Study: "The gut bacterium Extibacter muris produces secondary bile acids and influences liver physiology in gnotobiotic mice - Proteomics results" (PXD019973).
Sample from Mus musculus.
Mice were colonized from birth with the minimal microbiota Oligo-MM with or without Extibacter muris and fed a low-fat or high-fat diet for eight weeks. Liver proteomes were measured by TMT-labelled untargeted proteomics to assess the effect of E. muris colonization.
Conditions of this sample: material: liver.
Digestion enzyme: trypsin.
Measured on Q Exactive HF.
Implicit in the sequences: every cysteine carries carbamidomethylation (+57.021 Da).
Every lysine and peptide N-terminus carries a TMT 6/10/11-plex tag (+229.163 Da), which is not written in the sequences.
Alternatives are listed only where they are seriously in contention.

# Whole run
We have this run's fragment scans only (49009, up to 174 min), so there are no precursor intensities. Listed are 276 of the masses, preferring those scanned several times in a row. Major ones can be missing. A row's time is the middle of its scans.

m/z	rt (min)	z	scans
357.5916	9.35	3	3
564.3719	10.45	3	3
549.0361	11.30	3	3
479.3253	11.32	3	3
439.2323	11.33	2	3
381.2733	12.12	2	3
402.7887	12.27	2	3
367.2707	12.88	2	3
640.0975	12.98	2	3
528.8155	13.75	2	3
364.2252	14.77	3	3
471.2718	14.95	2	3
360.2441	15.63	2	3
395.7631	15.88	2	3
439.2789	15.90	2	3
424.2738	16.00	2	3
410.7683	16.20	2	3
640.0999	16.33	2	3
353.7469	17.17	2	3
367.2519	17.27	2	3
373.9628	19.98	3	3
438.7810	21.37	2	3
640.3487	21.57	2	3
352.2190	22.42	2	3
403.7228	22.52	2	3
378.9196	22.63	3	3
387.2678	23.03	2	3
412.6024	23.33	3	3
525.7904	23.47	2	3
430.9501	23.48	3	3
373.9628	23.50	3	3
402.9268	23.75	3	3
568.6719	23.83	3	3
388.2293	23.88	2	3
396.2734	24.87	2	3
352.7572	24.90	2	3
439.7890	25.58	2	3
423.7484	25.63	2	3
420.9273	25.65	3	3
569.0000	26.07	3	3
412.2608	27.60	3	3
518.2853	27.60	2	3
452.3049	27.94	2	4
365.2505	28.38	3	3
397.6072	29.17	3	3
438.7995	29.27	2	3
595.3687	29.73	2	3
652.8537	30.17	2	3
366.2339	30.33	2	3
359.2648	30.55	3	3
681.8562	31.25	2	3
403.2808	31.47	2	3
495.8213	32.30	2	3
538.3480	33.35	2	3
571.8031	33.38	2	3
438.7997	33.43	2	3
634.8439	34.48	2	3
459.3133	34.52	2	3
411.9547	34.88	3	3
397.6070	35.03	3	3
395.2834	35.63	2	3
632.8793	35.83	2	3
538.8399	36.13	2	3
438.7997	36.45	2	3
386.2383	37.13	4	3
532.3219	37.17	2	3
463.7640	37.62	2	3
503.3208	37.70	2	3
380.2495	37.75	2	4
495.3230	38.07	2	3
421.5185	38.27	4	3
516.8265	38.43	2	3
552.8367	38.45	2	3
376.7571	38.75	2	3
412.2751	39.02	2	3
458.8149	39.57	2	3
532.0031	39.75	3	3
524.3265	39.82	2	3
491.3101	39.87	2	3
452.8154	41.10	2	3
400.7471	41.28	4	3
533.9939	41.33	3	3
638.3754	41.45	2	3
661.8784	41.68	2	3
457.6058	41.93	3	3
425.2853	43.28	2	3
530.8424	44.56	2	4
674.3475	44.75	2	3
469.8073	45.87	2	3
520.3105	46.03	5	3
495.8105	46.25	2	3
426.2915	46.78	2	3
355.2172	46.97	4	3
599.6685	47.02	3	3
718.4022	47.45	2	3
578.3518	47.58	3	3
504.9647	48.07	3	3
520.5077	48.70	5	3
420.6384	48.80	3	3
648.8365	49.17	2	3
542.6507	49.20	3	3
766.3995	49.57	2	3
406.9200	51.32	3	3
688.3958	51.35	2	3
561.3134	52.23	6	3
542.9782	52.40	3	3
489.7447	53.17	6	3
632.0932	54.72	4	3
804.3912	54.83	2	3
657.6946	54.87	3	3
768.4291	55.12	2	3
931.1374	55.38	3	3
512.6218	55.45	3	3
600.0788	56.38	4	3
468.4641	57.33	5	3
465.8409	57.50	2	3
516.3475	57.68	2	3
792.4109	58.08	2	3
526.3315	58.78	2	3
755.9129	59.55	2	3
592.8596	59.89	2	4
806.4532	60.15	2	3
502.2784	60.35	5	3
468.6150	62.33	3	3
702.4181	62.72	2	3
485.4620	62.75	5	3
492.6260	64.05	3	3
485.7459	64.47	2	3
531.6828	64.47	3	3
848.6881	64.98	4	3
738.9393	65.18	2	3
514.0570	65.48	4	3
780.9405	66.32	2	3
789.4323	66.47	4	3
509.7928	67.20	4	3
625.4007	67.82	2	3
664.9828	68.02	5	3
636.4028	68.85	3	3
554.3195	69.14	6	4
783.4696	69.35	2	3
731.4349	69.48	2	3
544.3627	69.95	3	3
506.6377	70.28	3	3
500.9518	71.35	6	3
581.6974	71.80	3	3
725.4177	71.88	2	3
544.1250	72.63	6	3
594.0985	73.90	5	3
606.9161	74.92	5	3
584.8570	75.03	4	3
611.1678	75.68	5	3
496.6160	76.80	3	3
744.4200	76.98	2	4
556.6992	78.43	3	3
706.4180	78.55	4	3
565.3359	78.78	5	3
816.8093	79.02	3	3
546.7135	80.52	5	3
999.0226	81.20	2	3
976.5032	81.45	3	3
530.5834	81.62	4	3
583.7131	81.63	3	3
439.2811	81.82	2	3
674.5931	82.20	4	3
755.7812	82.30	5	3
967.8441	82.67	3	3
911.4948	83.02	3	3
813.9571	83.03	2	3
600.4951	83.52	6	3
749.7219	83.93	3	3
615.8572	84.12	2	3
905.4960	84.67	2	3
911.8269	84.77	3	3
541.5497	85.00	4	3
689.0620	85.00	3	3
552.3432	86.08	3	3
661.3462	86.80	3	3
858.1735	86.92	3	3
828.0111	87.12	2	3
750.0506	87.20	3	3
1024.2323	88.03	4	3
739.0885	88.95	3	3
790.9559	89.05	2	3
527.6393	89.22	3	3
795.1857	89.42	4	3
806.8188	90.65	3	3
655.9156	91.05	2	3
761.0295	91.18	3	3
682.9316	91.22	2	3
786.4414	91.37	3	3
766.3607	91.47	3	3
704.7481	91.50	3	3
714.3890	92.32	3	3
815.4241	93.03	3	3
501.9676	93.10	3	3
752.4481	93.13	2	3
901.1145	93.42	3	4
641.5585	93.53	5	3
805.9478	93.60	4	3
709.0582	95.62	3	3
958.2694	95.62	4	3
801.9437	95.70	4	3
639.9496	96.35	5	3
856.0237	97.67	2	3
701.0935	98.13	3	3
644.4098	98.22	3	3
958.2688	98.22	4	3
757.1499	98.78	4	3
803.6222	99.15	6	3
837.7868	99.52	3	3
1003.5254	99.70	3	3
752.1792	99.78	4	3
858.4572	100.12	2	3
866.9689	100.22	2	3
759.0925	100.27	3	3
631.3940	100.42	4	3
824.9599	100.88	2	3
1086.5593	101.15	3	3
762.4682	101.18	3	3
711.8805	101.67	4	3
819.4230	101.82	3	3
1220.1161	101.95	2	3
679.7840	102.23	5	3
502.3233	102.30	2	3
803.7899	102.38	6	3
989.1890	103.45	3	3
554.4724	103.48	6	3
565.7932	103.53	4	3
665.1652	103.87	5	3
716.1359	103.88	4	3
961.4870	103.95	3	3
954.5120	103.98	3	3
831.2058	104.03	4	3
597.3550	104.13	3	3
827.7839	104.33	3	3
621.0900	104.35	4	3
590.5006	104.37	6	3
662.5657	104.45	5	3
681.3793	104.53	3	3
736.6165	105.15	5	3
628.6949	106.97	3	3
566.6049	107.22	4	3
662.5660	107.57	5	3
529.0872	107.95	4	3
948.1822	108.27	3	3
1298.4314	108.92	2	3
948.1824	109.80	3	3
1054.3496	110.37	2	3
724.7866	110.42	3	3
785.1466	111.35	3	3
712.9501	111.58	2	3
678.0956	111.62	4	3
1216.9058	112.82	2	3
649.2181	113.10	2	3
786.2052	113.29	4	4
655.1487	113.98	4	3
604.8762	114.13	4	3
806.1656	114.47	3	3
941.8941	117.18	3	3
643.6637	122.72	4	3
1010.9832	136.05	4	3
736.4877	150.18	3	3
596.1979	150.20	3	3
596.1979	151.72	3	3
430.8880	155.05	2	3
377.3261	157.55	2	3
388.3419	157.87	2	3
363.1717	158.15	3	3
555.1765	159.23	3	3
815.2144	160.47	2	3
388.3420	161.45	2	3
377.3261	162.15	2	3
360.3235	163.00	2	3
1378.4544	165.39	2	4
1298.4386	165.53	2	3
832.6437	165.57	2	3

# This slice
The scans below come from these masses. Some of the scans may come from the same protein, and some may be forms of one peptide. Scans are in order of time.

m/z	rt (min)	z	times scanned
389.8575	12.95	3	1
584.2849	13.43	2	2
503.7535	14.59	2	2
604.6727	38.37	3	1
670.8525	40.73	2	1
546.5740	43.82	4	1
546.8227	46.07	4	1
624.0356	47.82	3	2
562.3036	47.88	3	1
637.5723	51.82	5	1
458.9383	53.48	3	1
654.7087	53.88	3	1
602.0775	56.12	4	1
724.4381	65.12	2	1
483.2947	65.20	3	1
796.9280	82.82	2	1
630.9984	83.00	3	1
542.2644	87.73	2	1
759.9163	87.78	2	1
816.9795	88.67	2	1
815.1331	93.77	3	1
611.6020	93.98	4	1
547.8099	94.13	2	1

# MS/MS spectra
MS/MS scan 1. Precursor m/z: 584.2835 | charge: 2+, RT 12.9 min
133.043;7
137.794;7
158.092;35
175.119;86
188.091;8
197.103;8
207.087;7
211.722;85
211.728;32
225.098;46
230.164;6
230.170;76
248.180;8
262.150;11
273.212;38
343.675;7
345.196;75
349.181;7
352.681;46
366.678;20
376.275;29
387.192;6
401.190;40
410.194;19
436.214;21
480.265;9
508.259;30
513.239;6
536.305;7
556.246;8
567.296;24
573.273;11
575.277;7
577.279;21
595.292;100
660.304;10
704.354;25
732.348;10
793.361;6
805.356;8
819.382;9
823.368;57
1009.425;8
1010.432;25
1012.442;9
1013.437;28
Shortlist:
- DYSHSSSR	almost certain
Source protein: RNA binding motif protein, X-linked-like-1 (Rbmxl1, Q91VM5)
Fragment ions: {"y1-NH3": 158.092, "y1": 175.119, "internal SH-CO": 197.103, "internal SH-H2O": 207.087, "internal SH": 225.098, "intact tag": 230.170, "y2": 262.150, "b1": 345.196, "y3": 349.181, "b4^2": 366.678, "b5-H2O^2": 401.190, "b5^2": 410.194, "y4": 436.214, "a2": 480.265, "b2": 508.259, "y5-NH3": 556.246, "a3": 567.296, "y5": 573.273, "precursor-H2O^2": 575.277, "b3-H2O": 577.279, "b3": 595.292, "y6": 660.304, "a4": 704.354, "b4": 732.348, "y7-H2O": 805.356, "b5": 819.382, "y7": 823.368}

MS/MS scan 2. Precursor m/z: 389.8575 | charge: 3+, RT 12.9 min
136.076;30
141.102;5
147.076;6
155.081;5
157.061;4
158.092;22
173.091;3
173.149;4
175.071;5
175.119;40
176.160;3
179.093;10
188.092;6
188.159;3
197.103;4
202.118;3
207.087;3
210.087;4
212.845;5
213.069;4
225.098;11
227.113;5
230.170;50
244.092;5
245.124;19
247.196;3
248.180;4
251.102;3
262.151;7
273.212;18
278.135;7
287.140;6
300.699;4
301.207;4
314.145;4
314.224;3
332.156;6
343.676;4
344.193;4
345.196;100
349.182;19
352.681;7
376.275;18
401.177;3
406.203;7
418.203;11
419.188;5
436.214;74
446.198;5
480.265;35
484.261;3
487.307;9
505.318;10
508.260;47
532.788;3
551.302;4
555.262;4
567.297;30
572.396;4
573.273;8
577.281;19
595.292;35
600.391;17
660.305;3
The same neutral mass as scan 1, in a different charge state and at about the same time. Shared peaks include that scan's b2, b3, y1, y2, y3, y4, y5 and y6.
Shortlist:
- DYSHSSSR	almost certain
Source protein: RNA binding motif protein, X-linked-like-1 (Rbmxl1, Q91VM5)
Fragment ions: {"Y immonium": 136.076, "internal SS-CO": 147.076, "internal SS-H2O": 157.061, "y1-NH3": 158.092, "internal SS": 175.071, "y1": 175.119, "internal SH-CO": 197.103, "internal SH-H2O": 207.087, "internal SH": 225.098, "intact tag": 230.170, "y2-NH3": 245.124, "internal YS": 251.102, "y2": 262.151, "y5-H2O^2": 278.135, "y5^2": 287.140, "y3-NH3": 332.156, "b1": 345.196, "y3": 349.182, "y4-H2O": 418.203, "y4-NH3": 419.188, "y4": 436.214, "a2": 480.265, "b2": 508.260, "y5-H2O": 555.262, "a3": 567.297, "y5": 573.273, "b3-H2O": 577.281, "b3": 595.292, "y6": 660.305}

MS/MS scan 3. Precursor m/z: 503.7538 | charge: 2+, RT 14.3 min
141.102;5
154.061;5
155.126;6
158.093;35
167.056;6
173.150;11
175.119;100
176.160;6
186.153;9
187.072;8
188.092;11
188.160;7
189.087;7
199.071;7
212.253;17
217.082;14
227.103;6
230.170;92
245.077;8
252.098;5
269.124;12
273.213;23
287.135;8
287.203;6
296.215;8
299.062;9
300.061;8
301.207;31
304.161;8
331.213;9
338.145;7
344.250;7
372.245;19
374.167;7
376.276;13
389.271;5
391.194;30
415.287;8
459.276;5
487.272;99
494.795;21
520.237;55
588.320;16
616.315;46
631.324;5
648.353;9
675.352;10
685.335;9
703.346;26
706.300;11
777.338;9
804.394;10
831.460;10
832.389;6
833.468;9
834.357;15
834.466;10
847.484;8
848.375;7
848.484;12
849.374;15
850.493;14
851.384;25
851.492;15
Shortlist:
- AADESER	almost certain
Source protein: Tropomyosin alpha-1 chain (Tpm1, P58771) (or a close relative)
Fragment ions: {"y1-NH3": 158.093, "y1": 175.119, "internal AD": 187.072, "internal ES-CO": 189.087, "internal ES-H2O": 199.071, "internal ES": 217.082, "intact tag": 230.170, "internal DE": 245.077, "a1": 273.213, "y2-NH3": 287.135, "b1": 301.207, "y2": 304.161, "a2": 344.250, "b2": 372.245, "y3-NH3": 374.167, "y3": 391.194, "a3": 459.276, "b3": 487.272, "y4": 520.237, "a4": 588.320, "b4": 616.315, "a5": 675.352, "b5-H2O": 685.335, "b5": 703.346, "y6": 706.300, "a6": 804.394, "b6": 832.389}

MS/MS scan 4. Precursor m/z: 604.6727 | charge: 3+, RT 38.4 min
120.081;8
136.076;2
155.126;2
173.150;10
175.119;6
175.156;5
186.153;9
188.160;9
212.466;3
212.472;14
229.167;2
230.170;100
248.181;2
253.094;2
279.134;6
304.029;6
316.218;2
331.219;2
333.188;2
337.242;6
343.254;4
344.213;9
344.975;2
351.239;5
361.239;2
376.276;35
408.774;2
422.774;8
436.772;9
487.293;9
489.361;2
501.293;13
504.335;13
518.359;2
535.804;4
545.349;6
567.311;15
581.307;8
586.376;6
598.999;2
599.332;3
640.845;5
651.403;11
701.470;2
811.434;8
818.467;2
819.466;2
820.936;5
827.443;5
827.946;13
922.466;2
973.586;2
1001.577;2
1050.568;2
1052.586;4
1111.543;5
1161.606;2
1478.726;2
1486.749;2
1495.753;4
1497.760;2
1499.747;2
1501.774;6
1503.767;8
Shortlist:
- NKGNECFQK	almost certain
Source protein: Stress-induced-phosphoprotein 1 (Stip1, Q60864)
Fragment ions: {"F immonium": 120.081, "intact tag": 230.170, "a1": 316.218, "b1": 344.213, "b2^2": 351.239, "y1": 376.276, "b4^2": 436.772, "b5^2": 501.293, "y2": 504.335, "b6^2": 581.307, "precursor-NH3^3": 598.999, "precursor-NH3^3+i": 599.332, "y3": 651.403, "b2": 701.470, "y4": 811.434, "y5-H2O": 922.466, "a5": 973.586, "b5": 1001.577, "y7": 1111.543, "b6": 1161.606}

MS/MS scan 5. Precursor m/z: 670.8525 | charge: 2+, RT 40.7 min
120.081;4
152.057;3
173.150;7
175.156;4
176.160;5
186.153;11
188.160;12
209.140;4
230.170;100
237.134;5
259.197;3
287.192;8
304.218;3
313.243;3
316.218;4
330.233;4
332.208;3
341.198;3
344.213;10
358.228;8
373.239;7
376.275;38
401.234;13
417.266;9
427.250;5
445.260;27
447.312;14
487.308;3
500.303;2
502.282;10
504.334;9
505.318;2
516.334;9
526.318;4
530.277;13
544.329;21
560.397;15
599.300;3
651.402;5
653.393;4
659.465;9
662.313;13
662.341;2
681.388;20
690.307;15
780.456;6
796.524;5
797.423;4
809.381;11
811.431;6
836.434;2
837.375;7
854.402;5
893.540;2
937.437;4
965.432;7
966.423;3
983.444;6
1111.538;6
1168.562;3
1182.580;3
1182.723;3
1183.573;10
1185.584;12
Compared with scan 4, this peptide measures about 471.31 Da lighter. Recurring here: scan 4's y1, y2, y3 and y4. Shifted by that mass: scan 4's b5 to 530.277 (b3 here), b6 to 690.307 (b4 here).
Shortlist:
- GNECFQK	almost certain
Source protein: Stress-induced-phosphoprotein 1 (Stip1, Q60864)
Fragment ions: {"F immonium": 120.081, "intact tag": 230.170, "a1": 259.197, "b1": 287.192, "a2": 373.239, "y1": 376.275, "b2": 401.234, "y2-NH3": 487.308, "a3": 502.282, "y2": 504.334, "b3": 530.277, "y3": 651.402, "a4": 662.313, "precursor-NH3^2": 662.341, "b4": 690.307, "a5": 809.381, "y4": 811.431, "b5": 837.375, "a6": 937.437, "b6": 965.432}

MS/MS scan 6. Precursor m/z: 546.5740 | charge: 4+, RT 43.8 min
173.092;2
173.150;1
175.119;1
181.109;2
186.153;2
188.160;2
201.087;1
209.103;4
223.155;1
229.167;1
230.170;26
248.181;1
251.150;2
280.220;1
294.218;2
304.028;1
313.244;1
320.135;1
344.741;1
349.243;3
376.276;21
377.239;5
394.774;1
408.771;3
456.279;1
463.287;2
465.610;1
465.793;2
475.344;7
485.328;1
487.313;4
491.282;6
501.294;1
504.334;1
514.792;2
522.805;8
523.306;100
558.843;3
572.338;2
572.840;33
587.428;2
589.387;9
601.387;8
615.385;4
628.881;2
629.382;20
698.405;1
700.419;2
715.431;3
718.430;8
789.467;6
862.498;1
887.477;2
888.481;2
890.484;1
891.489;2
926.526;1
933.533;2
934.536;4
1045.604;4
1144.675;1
Shortlist:
- KTQNDVLHAENVK	almost certain
Source protein: Radixin (Rdx, P26043)
Fragment ions: {"internal AE-CO": 173.092, "internal HA-CO": 181.109, "internal AE": 201.087, "internal HA": 209.103, "internal LH-CO": 223.155, "intact tag": 230.170, "internal LH": 251.150, "b1^2": 294.218, "b2^2": 344.741, "y1": 376.276, "b3^2": 408.771, "b8^3": 465.610, "b4^2": 465.793, "y2": 475.344, "b5-NH3^2": 514.792, "b5^2": 523.306, "b6^2": 572.840, "b1": 587.428, "y3": 589.387, "b7^2": 629.382, "y4-H2O": 700.419, "y4": 718.430, "y5": 789.467, "y6": 926.526, "b5": 1045.604, "b6": 1144.675}

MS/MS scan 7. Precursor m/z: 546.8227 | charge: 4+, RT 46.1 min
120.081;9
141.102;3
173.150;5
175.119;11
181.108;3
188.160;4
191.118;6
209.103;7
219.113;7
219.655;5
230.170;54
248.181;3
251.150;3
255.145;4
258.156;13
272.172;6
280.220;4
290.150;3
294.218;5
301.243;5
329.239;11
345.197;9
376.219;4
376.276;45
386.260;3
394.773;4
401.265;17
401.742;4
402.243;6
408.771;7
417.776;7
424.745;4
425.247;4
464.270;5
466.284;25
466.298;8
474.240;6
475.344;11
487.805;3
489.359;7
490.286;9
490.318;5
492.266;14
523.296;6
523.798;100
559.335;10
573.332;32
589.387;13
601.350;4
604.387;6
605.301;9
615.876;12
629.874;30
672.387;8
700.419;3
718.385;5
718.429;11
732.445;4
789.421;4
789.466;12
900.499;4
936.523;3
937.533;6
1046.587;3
Against scan 6, the neutral mass is about 0.99 Da heavier. The peaks in common include scan 6's b1^2, b3^2, y1, y2, y3, y4 and y5. Moved by the same mass, divided by the ion's charge: scan 6's b4^2 to 466.284, b5 to 1046.587, b5^2 to 523.798, b6^2 to 573.332, b7^2 to 629.874.
Shortlist:
- KTQN[Deamidated]DVLHAENVK	almost certain
Source protein: Radixin (Rdx, P26043)
Fragment ions: {"internal HA-CO": 181.108, "internal HA": 209.103, "intact tag": 230.170, "internal LH": 251.150, "b1^2": 294.218, "y1": 376.276, "b3^2": 408.771, "b4^2": 466.284, "y2": 475.344, "b5^2": 523.798, "b6^2": 573.332, "y3": 589.387, "b7^2": 629.874, "y4-H2O": 700.419, "y4": 718.429, "y5": 789.466, "b5": 1046.587}

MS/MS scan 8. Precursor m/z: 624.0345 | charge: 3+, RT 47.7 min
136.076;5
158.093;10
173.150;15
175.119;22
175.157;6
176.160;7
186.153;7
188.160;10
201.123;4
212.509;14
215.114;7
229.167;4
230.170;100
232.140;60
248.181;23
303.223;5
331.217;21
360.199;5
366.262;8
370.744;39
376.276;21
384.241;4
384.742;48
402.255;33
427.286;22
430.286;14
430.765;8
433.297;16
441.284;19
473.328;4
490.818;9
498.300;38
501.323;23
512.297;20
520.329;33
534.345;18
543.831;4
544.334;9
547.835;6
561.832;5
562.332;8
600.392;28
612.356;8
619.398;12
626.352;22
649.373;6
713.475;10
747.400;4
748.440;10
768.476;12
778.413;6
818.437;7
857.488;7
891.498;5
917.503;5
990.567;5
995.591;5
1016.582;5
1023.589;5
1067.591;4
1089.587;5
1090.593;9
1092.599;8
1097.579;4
Shortlist:
- TKDGYVEVSGK	almost certain
Source protein: Heat shock protein beta-8 (Hspb8, Q9JK92)
Fragment ions: {"Y immonium": 136.076, "intact tag": 230.170, "a1": 303.223, "b1": 331.217, "y1": 376.276, "b3^2": 402.255, "b4^2": 430.765, "y2": 433.297, "b5^2": 512.297, "y3": 520.329, "b6^2": 561.832, "y4": 619.398, "b7^2": 626.352, "y5": 748.440, "a5": 995.591, "b5": 1023.589, "y8": 1067.591}

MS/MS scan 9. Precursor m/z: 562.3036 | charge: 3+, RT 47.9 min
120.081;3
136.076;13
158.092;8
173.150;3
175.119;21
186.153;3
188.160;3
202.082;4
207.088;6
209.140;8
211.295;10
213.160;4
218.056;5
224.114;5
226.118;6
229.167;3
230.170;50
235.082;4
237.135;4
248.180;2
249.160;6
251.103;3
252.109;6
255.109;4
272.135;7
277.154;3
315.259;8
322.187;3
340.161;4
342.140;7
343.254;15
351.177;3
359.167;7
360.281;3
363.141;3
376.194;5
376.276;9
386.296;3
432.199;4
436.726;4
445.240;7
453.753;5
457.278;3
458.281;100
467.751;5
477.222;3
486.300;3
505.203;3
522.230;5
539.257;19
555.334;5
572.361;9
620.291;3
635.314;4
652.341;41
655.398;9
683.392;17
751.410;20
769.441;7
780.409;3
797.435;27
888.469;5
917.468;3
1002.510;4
Shortlist:
- LDPQNHVLYSNR	almost certain
Source protein: Stress-induced-phosphoprotein 1 (Stip1, Q60864)
Fragment ions: {"Y immonium": 136.076, "y1-NH3": 158.092, "y1": 175.119, "internal SN": 202.082, "internal HV-CO": 209.140, "internal VL": 213.160, "internal NH-CO": 224.114, "internal PQ": 226.118, "intact tag": 230.170, "internal HV": 237.135, "internal LY-CO": 249.160, "internal YS": 251.103, "internal NH": 252.109, "y2-NH3": 272.135, "internal LY": 277.154, "a1": 315.259, "internal PQN": 340.161, "b1": 343.254, "internal NHV": 351.177, "y3-NH3": 359.167, "y3": 376.194, "b2": 458.281, "b6^2": 467.751, "internal PQNH": 477.222, "y4-NH3": 522.230, "y4": 539.257, "b3": 555.334, "y5-NH3": 635.314, "y5": 652.341, "a4": 655.398, "b4": 683.392, "y6": 751.410, "a5": 769.441, "b5-NH3": 780.409, "b5": 797.435, "y7": 888.469, "b6-NH3": 917.468, "y8": 1002.510}

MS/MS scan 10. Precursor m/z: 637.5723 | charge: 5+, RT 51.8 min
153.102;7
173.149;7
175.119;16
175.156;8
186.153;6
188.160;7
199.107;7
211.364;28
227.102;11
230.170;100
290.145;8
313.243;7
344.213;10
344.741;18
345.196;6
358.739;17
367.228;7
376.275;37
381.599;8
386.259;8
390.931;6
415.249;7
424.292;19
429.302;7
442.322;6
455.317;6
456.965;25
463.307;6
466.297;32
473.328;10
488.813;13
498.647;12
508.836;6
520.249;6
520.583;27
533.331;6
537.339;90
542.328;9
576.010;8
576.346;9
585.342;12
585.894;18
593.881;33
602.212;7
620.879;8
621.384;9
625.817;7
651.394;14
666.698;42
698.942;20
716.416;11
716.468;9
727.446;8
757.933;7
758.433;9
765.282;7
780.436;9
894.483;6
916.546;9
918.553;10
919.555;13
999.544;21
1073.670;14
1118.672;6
Shortlist:
- KEPKPEPMEEDLPENKK	almost certain
Source protein: Stress-induced-phosphoprotein 1 (Stip1, Q60864)
Fragment ions: {"internal EP-CO": 199.107, "internal EP": 227.102, "intact tag": 230.170, "b2^2": 358.739, "y1": 376.275, "b4^3": 390.931, "y3^2": 424.292, "internal PK": 455.317, "b6^3": 466.297, "y4^2": 488.813, "b7^3": 498.647, "y5^2": 537.339, "b8^3": 542.328, "b9^3": 585.342, "b4^2": 585.894, "y6^2": 593.881, "internal PMEED": 602.212, "y7^2": 651.394, "b11^3": 666.698, "b6^2": 698.942, "b2": 716.468, "y9^2": 780.436, "y11^2": 894.483, "b11^2": 999.544, "y5": 1073.670}

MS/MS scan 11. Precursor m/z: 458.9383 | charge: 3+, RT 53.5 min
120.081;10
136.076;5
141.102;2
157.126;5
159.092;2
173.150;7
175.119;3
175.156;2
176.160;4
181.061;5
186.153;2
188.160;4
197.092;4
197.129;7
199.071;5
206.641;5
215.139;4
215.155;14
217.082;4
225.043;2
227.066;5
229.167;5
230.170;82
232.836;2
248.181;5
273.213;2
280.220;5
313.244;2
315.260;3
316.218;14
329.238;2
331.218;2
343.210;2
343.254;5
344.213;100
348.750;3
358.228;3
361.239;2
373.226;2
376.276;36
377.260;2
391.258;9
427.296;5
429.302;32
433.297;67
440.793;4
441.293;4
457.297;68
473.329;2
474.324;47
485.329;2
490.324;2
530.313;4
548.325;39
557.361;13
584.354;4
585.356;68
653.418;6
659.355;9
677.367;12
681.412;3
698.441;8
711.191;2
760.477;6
Shortlist:
- NIQLEDGK	almost certain
Source protein: Cytosolic 10-formyltetrahydrofolate dehydrogenase (Aldh1l1, Q8R0Y6)
Fragment ions: {"intact tag": 230.170, "a1": 316.218, "b1": 344.213, "y1": 376.276, "a2": 429.302, "y2": 433.297, "b2": 457.297, "y3-H2O": 530.313, "y3": 548.325, "a3": 557.361, "b3": 585.356, "y4-H2O": 659.355, "y4": 677.367, "b4-NH3": 681.412, "b4": 698.441}

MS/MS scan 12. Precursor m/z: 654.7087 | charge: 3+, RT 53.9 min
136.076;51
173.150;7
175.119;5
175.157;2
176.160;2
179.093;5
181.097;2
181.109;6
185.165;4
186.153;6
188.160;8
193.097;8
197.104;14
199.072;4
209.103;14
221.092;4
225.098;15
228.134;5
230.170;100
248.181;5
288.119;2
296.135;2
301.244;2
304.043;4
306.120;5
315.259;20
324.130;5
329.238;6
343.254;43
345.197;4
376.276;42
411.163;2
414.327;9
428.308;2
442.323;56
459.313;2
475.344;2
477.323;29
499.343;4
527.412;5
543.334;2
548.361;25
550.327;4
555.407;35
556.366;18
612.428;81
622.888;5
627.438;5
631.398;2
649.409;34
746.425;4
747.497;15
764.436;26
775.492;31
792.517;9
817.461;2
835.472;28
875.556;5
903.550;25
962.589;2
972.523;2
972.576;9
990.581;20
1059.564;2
Shortlist:
- IVIGYQSHADTATK	almost certain
Source protein: Eukaryotic translation initiation factor 4E (Eif4e, P63073)
Fragment ions: {"Y immonium": 136.076, "internal HA-CO": 181.109, "internal GY-CO": 193.097, "internal SH-CO": 197.104, "internal HA": 209.103, "internal GY": 221.092, "internal SH": 225.098, "intact tag": 230.170, "internal ADT": 288.119, "internal SHA": 296.135, "a1": 315.259, "internal HAD": 324.130, "b1": 343.254, "y1": 376.276, "internal SHAD": 411.163, "a2": 414.327, "b2": 442.323, "y2-H2O": 459.313, "y2": 477.323, "a3": 527.412, "y3": 548.361, "b3": 555.407, "b4": 612.428, "y4-H2O": 631.398, "y4": 649.409, "y5-H2O": 746.425, "a5": 747.497, "y5": 764.436, "b5": 775.492, "y6-H2O": 817.461, "y6": 835.472, "a6": 875.556, "b6": 903.550, "a7": 962.589, "y7": 972.523, "b7-H2O": 972.576, "b7": 990.581, "y8": 1059.564}

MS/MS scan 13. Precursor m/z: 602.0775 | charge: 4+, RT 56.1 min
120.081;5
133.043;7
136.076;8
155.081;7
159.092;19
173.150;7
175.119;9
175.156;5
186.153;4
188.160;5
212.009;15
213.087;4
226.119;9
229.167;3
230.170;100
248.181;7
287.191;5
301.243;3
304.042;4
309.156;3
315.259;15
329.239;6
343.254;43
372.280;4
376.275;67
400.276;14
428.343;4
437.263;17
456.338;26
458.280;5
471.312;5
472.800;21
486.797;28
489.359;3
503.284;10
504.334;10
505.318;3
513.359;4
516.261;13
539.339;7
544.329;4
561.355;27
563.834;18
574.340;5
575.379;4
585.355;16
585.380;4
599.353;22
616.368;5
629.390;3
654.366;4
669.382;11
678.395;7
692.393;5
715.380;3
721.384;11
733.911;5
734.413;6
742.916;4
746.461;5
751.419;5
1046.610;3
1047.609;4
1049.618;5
Shortlist:
- GNDKVPGAWTEACGQK	almost certain
Source protein: Cytosolic 10-formyltetrahydrofolate dehydrogenase (Aldh1l1, Q8R0Y6)
Fragment ions: {"C(cam) immonium": 133.043, "W immonium": 159.092, "internal PGA": 226.119, "intact tag": 230.170, "b1": 287.191, "y1": 376.275, "b4^2": 437.263, "b5^2": 486.797, "y2": 504.334, "b3": 516.261, "y3-NH3": 544.329, "y3": 561.355, "b7^2": 563.834, "b8^2": 599.353, "b9^2": 692.393, "y4": 721.384, "b10-H2O^2": 733.911, "b10-H2O^2+i": 734.413, "b10^2": 742.916}

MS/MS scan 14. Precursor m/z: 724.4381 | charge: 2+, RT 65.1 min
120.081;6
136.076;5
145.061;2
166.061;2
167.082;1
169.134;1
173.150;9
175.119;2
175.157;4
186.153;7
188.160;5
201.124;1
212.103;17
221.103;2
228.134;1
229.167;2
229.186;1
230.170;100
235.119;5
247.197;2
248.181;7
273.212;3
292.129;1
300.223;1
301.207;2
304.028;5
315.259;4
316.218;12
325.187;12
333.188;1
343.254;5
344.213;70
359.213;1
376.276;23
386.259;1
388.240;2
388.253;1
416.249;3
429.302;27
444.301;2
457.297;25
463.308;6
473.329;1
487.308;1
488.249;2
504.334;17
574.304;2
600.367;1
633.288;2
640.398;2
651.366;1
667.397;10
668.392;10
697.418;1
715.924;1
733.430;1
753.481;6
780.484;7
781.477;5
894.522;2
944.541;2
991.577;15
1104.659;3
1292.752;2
Shortlist:
- NLPNLYQK	almost certain
Source protein: Stress-induced-phosphoprotein 1 (Stip1, Q60864)
Fragment ions: {"Y immonium": 136.076, "internal PN": 212.103, "internal NL": 228.134, "intact tag": 230.170, "internal YQ": 292.129, "a1": 316.218, "internal LPN": 325.187, "b1": 344.213, "y1": 376.276, "a2": 429.302, "b2": 457.297, "y2-NH3": 487.308, "internal PNLY": 488.249, "y2": 504.334, "a4": 640.398, "b4-NH3": 651.366, "y3": 667.397, "b4": 668.392, "precursor-NH3^2": 715.924, "a5": 753.481, "y4": 780.484, "b5": 781.477, "y5": 894.522, "b6": 944.541, "y6": 991.577, "y7": 1104.659}

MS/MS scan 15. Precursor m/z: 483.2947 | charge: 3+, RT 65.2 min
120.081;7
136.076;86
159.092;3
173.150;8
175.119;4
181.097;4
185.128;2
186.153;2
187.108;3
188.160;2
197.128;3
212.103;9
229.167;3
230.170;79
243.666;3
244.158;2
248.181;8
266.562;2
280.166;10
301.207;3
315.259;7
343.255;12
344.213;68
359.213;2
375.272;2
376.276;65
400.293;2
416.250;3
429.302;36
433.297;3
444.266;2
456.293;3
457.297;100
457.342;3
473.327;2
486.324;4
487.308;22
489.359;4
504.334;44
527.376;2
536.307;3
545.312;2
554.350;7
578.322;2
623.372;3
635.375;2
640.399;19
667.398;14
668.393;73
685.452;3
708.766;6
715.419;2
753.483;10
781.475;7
Same neutral mass as scan 14, at another charge and at about the same time. Shared peaks include scan 14's b1, b2, b4, b5, y1, y2 and y3.
Shortlist:
- NLPNLYQK	almost certain
Source protein: Stress-induced-phosphoprotein 1 (Stip1, Q60864)
Fragment ions: {"Y immonium": 136.076, "internal PN": 212.103, "intact tag": 230.170, "y2-NH3^2": 244.158, "b1": 344.213, "y1": 376.276, "a2": 429.302, "b2": 457.297, "y2-H2O": 486.324, "y2-NH3": 487.308, "y2": 504.334, "b3": 554.350, "a4": 640.399, "y3": 667.398, "b4": 668.393, "a5": 753.483, "b5": 781.475}

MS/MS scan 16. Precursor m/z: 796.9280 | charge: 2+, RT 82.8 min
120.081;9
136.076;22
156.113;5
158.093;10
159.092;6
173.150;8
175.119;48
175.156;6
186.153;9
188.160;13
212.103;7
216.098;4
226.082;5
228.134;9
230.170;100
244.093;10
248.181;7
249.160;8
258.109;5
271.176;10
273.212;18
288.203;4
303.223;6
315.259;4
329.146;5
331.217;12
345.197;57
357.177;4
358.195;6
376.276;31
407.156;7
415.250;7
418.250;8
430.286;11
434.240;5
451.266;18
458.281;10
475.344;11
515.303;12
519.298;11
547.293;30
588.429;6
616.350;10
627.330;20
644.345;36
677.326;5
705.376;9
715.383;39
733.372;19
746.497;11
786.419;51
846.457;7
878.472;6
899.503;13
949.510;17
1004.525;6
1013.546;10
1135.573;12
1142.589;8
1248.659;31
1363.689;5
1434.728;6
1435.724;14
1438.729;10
Shortlist:
- DLGEAALNEYLR	almost certain
Source protein: Cytosolic 10-formyltetrahydrofolate dehydrogenase (Aldh1l1, Q8R0Y6)
Fragment ions: {"Y immonium": 136.076, "y1-NH3": 158.093, "y1": 175.119, "internal NE-CO": 216.098, "internal NE-H2O": 226.082, "internal LN": 228.134, "intact tag": 230.170, "internal NE": 244.093, "internal GEA": 258.109, "y2-NH3": 271.176, "y2": 288.203, "internal GEAA": 329.146, "b1": 345.197, "internal LNE": 357.177, "internal NEY": 407.156, "a2": 430.286, "y3-NH3": 434.240, "y3": 451.266, "b2": 458.281, "b3": 515.303, "a4": 616.350, "b4": 644.345, "y5-NH3": 677.326, "b5": 715.383, "b6": 786.419, "y7": 878.472, "b7": 899.503, "y8": 949.510, "b8": 1013.546, "y10": 1135.573, "b9": 1142.589, "y11": 1248.659}
Looks chimeric with: TSEWIGTLVK, charge 2, m/z 796.48; its peaks: y1 376.276, b2 418.250, y2 475.344, b3 547.293, y3 588.429, b4 733.372, y5 746.497, b5 846.457, b7 1004.525

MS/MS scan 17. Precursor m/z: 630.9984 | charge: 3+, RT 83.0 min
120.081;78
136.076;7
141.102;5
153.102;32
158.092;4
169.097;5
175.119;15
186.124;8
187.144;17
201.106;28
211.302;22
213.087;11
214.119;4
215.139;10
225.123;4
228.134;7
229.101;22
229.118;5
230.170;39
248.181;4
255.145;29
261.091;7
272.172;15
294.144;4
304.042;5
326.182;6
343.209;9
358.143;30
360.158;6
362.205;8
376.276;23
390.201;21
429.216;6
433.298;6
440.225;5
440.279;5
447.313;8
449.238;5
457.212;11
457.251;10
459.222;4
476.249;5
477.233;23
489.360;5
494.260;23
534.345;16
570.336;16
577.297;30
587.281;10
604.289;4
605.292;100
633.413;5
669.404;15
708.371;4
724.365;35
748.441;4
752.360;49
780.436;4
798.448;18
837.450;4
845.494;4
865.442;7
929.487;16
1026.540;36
Shortlist:
- CSQFIPMEVINAPR	almost certain
Source protein: Cytosolic 10-formyltetrahydrofolate dehydrogenase (Aldh1l1, Q8R0Y6)
Fragment ions: {"F immonium": 120.081, "internal AP-CO": 141.102, "y1-NH3": 158.092, "internal AP": 169.097, "y1": 175.119, "internal PM-CO": 201.106, "internal IN": 228.134, "internal PM": 229.101, "internal EV": 229.118, "intact tag": 230.170, "y2-NH3": 255.145, "internal ME": 261.091, "y2": 272.172, "y3-NH3": 326.182, "y3": 343.209, "internal PME": 358.143, "internal MEV": 360.158, "a1": 362.205, "b1": 390.201, "y4-NH3": 440.225, "a2": 449.238, "internal PMEV": 457.212, "y4": 457.251, "b2-H2O": 459.222, "internal SQFI": 476.249, "b2": 477.233, "y5": 570.336, "a3": 577.297, "b3-H2O": 587.281, "b3": 605.292, "y6": 669.404, "a4": 724.365, "b4": 752.360, "y7-H2O": 780.436, "y7": 798.448, "a5": 837.450, "b5": 865.442, "y8": 929.487, "y9": 1026.540}

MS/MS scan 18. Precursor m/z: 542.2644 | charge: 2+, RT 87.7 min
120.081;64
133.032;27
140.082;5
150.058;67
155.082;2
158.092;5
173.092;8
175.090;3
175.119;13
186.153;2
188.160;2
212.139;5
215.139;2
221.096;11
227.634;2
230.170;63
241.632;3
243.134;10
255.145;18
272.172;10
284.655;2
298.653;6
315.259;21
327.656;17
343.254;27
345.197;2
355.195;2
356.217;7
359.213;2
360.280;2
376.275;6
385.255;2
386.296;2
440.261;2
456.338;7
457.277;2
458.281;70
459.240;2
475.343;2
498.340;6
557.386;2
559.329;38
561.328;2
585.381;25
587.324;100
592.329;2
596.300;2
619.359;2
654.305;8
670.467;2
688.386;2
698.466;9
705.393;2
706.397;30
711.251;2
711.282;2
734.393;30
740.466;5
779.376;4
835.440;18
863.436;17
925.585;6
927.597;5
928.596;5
Shortlist:
- IDEFEAM	almost certain
Source protein: Radixin (Rdx, P26043) (or a close relative)
Fragment ions: {"F immonium": 120.081, "y1": 150.058, "y2": 221.096, "intact tag": 230.170, "a1": 315.259, "b1": 343.254, "b2": 458.281, "a3": 559.329, "b3": 587.324, "a4": 706.397, "b4": 734.393, "a5": 835.440, "b5": 863.436}

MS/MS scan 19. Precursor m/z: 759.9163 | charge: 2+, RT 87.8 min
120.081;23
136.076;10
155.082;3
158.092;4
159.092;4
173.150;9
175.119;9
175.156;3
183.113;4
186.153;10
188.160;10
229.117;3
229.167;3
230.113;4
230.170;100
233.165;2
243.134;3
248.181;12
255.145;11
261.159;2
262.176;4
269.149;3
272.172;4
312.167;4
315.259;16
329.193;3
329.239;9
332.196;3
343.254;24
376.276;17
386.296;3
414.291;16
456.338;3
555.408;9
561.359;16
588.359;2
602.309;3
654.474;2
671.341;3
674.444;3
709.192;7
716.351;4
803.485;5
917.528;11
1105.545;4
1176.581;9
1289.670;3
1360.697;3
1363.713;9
Shortlist:
- LAFIENLCGPR	almost certain
Source protein: Extracellular matrix protein 1 (Ecm1, Q61508)
Fragment ions: {"F immonium": 120.081, "y1-NH3": 158.092, "y1": 175.119, "intact tag": 230.170, "y2-NH3": 255.145, "y2": 272.172, "y3-NH3": 312.167, "a1": 315.259, "y3": 329.193, "internal AFI": 332.196, "b1": 343.254, "a2": 386.296, "b2": 414.291, "b3": 561.359, "y5": 602.309, "b4": 674.444, "y6": 716.351, "b5": 803.485, "b6": 917.528, "y9": 1105.545, "y10": 1176.581}

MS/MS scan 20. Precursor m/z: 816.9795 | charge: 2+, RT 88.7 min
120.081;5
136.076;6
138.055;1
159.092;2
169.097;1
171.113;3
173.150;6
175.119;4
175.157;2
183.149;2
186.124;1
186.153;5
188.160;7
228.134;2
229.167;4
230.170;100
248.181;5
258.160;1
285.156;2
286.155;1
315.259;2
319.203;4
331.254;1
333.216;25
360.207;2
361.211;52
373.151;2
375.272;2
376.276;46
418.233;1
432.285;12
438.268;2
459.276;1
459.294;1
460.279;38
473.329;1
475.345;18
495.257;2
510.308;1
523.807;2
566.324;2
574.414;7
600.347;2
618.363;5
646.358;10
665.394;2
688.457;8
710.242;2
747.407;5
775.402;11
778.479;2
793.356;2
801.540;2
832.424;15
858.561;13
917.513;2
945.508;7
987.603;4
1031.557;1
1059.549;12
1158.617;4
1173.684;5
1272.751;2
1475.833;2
Shortlist:
- MPLTCLNVVK	about even
- MPLTCLVNVK	less likely
Fragment ions, taking the likeliest candidate: {"intact tag": 230.170, "a1": 333.216, "b1": 361.211, "y1": 376.276, "y2": 475.345, "y3": 574.414, "y4": 688.457, "y5": 801.540, "b5": 832.424, "a6": 917.513, "b6": 945.508, "a7": 1031.557, "b7": 1059.549, "b8": 1158.617, "y9": 1272.751}
Looks chimeric with: HAAGVLAQENLVGLLEPINTR, charge 3, m/z 815.47; its peaks: y1 175.119, b2 438.268, b4 566.324, y5 600.347, b5 665.394, b6 778.479

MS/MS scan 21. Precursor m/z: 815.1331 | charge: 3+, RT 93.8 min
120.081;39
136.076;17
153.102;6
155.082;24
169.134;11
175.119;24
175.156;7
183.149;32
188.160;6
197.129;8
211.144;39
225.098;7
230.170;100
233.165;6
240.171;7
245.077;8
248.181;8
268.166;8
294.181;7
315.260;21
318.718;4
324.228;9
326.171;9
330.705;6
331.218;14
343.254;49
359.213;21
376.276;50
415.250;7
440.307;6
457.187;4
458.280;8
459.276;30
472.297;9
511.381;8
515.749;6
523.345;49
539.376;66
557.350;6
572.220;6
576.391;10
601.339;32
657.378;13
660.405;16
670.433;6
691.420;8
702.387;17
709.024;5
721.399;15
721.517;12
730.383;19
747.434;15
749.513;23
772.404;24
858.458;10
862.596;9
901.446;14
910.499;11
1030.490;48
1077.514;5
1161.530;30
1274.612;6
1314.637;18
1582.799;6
Shortlist:
- IPVPILPGLPMNNHGNYIVR	highly likely
Source protein: Electron transfer flavoprotein-ubiquinone oxidoreductase, mitochondrial (Etfdh, Q921G7)
Fragment ions: {"Y immonium": 136.076, "y1": 175.119, "intact tag": 230.170, "internal LPG": 268.166, "internal PVP": 294.181, "a1": 315.260, "internal PIL": 324.228, "b1": 343.254, "b2": 440.307, "internal PMNN": 457.187, "a3": 511.381, "b3": 539.376, "y6": 721.399, "a5": 721.517, "b5": 749.513, "y7": 858.458, "b6": 862.596, "y11": 1314.637}
Looks chimeric with: TQPTDEEMLFIYSHFK, charge 3, m/z 815.42; its peaks: y1 376.276, b2 459.276, y2 523.345, b4 657.378, y3 660.405, y4 747.434, b5 772.404, b6 901.446, y5 910.499, b7 1030.490, b8 1161.530, b9 1274.612

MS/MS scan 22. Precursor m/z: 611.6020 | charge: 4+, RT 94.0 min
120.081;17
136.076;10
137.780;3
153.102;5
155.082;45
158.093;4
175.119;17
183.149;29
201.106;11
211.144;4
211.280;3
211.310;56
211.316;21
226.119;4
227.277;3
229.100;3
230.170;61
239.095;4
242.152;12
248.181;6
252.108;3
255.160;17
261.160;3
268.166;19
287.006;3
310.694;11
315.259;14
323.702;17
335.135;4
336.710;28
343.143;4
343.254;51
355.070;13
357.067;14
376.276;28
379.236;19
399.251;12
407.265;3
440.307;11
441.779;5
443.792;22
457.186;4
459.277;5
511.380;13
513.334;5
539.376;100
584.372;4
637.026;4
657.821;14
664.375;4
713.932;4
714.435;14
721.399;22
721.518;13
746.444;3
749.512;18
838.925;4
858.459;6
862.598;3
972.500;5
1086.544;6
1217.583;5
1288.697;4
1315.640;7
Same neutral mass as scan 21, in a different charge state and at about the same time. Shared peaks include scan 21's b1, b2, b3, b5, b6, y1, y6 and y7.
Shortlist:
- IPVPILPGLPMNNHGNYIVR	almost certain
Source protein: Electron transfer flavoprotein-ubiquinone oxidoreductase, mitochondrial (Etfdh, Q921G7)
Fragment ions: {"Y immonium": 136.076, "y1-NH3": 158.093, "y1": 175.119, "intact tag": 230.170, "internal LPG": 268.166, "a1": 315.259, "internal GNY": 335.135, "internal PMN": 343.143, "b1": 343.254, "internal PVPI": 407.265, "b2": 440.307, "internal PMNN": 457.186, "a3": 511.380, "b3": 539.376, "y11^2": 657.821, "y5": 664.375, "y6": 721.399, "a5": 721.518, "b5": 749.512, "y7": 858.459, "b6": 862.598, "y8": 972.500, "y9": 1086.544, "y10": 1217.583}

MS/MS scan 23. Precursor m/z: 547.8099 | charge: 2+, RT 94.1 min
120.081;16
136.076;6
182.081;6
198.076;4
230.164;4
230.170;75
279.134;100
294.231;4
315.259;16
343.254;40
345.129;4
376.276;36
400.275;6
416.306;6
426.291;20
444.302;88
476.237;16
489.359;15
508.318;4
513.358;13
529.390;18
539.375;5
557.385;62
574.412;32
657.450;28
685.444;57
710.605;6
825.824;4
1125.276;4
Shortlist:
- LTLQMPY	almost certain
Source protein: Cytosolic 10-formyltetrahydrofolate dehydrogenase (Aldh1l1, Q8R0Y6)
Fragment ions: {"Y immonium": 136.076, "y1": 182.081, "intact tag": 230.170, "y2": 279.134, "a1": 315.259, "b1": 343.254, "a2": 416.306, "b2-H2O": 426.291, "b2": 444.302, "a3": 529.390, "b3-H2O": 539.375, "b3": 557.385, "a4": 657.450, "b4": 685.444}

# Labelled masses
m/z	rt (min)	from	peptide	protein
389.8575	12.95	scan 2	DYSHSSSR	Rbmxl1
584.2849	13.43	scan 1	DYSHSSSR	Rbmxl1
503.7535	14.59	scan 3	AADESER	Tpm1 (or a close relative)
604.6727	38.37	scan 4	NKGNECFQK	Stip1
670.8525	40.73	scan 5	GNECFQK	Stip1
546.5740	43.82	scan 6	KTQNDVLHAENVK	Rdx
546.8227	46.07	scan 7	KTQN[Deamidated]DVLHAENVK	Rdx
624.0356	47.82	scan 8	TKDGYVEVSGK	Hspb8
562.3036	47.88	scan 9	LDPQNHVLYSNR	Stip1
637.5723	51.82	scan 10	KEPKPEPMEEDLPENKK	Stip1
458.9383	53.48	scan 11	NIQLEDGK	Aldh1l1
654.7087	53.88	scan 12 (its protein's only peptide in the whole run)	IVIGYQSHADTATK	Eif4e (rests on one peptide)
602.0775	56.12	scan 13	GNDKVPGAWTEACGQK	Aldh1l1
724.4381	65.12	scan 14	NLPNLYQK	Stip1
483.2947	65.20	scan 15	NLPNLYQK	Stip1
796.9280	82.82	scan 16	DLGEAALNEYLR	Aldh1l1
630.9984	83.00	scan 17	CSQFIPMEVINAPR	Aldh1l1
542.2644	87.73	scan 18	IDEFEAM	Rdx (or a close relative)
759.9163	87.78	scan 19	LAFIENLCGPR	Ecm1
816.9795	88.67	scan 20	MPLTCLNVVK (only a guess)	-
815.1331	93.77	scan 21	IPVPILPGLPMNNHGNYIVR	Etfdh
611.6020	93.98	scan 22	IPVPILPGLPMNNHGNYIVR	Etfdh
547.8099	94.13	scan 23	LTLQMPY	Aldh1l1

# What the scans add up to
- Scans 4, 5, 9, 10, 14 and 15: 5 peptides of Stress-induced-phosphoprotein 1 (Stip1, Q60864). These scans cover residues 33-44, 129-136, 207-223 and 365-373 of its 543 residues.
- Scans 6, 7 and 18: 2 peptides of Radixin (Rdx, P26043). These scans cover residues 544-556 and 577-583 of its 583 residues. 1 of the peptides could also come from a close relative.
- Scans 11, 13, 16, 17 and 23: 5 peptides of Cytosolic 10-formyltetrahydrofolate dehydrogenase (Aldh1l1, Q8R0Y6). These scans cover residues 86-99, 226-241, 291-298, 416-422 and 883-894 of its 902 residues.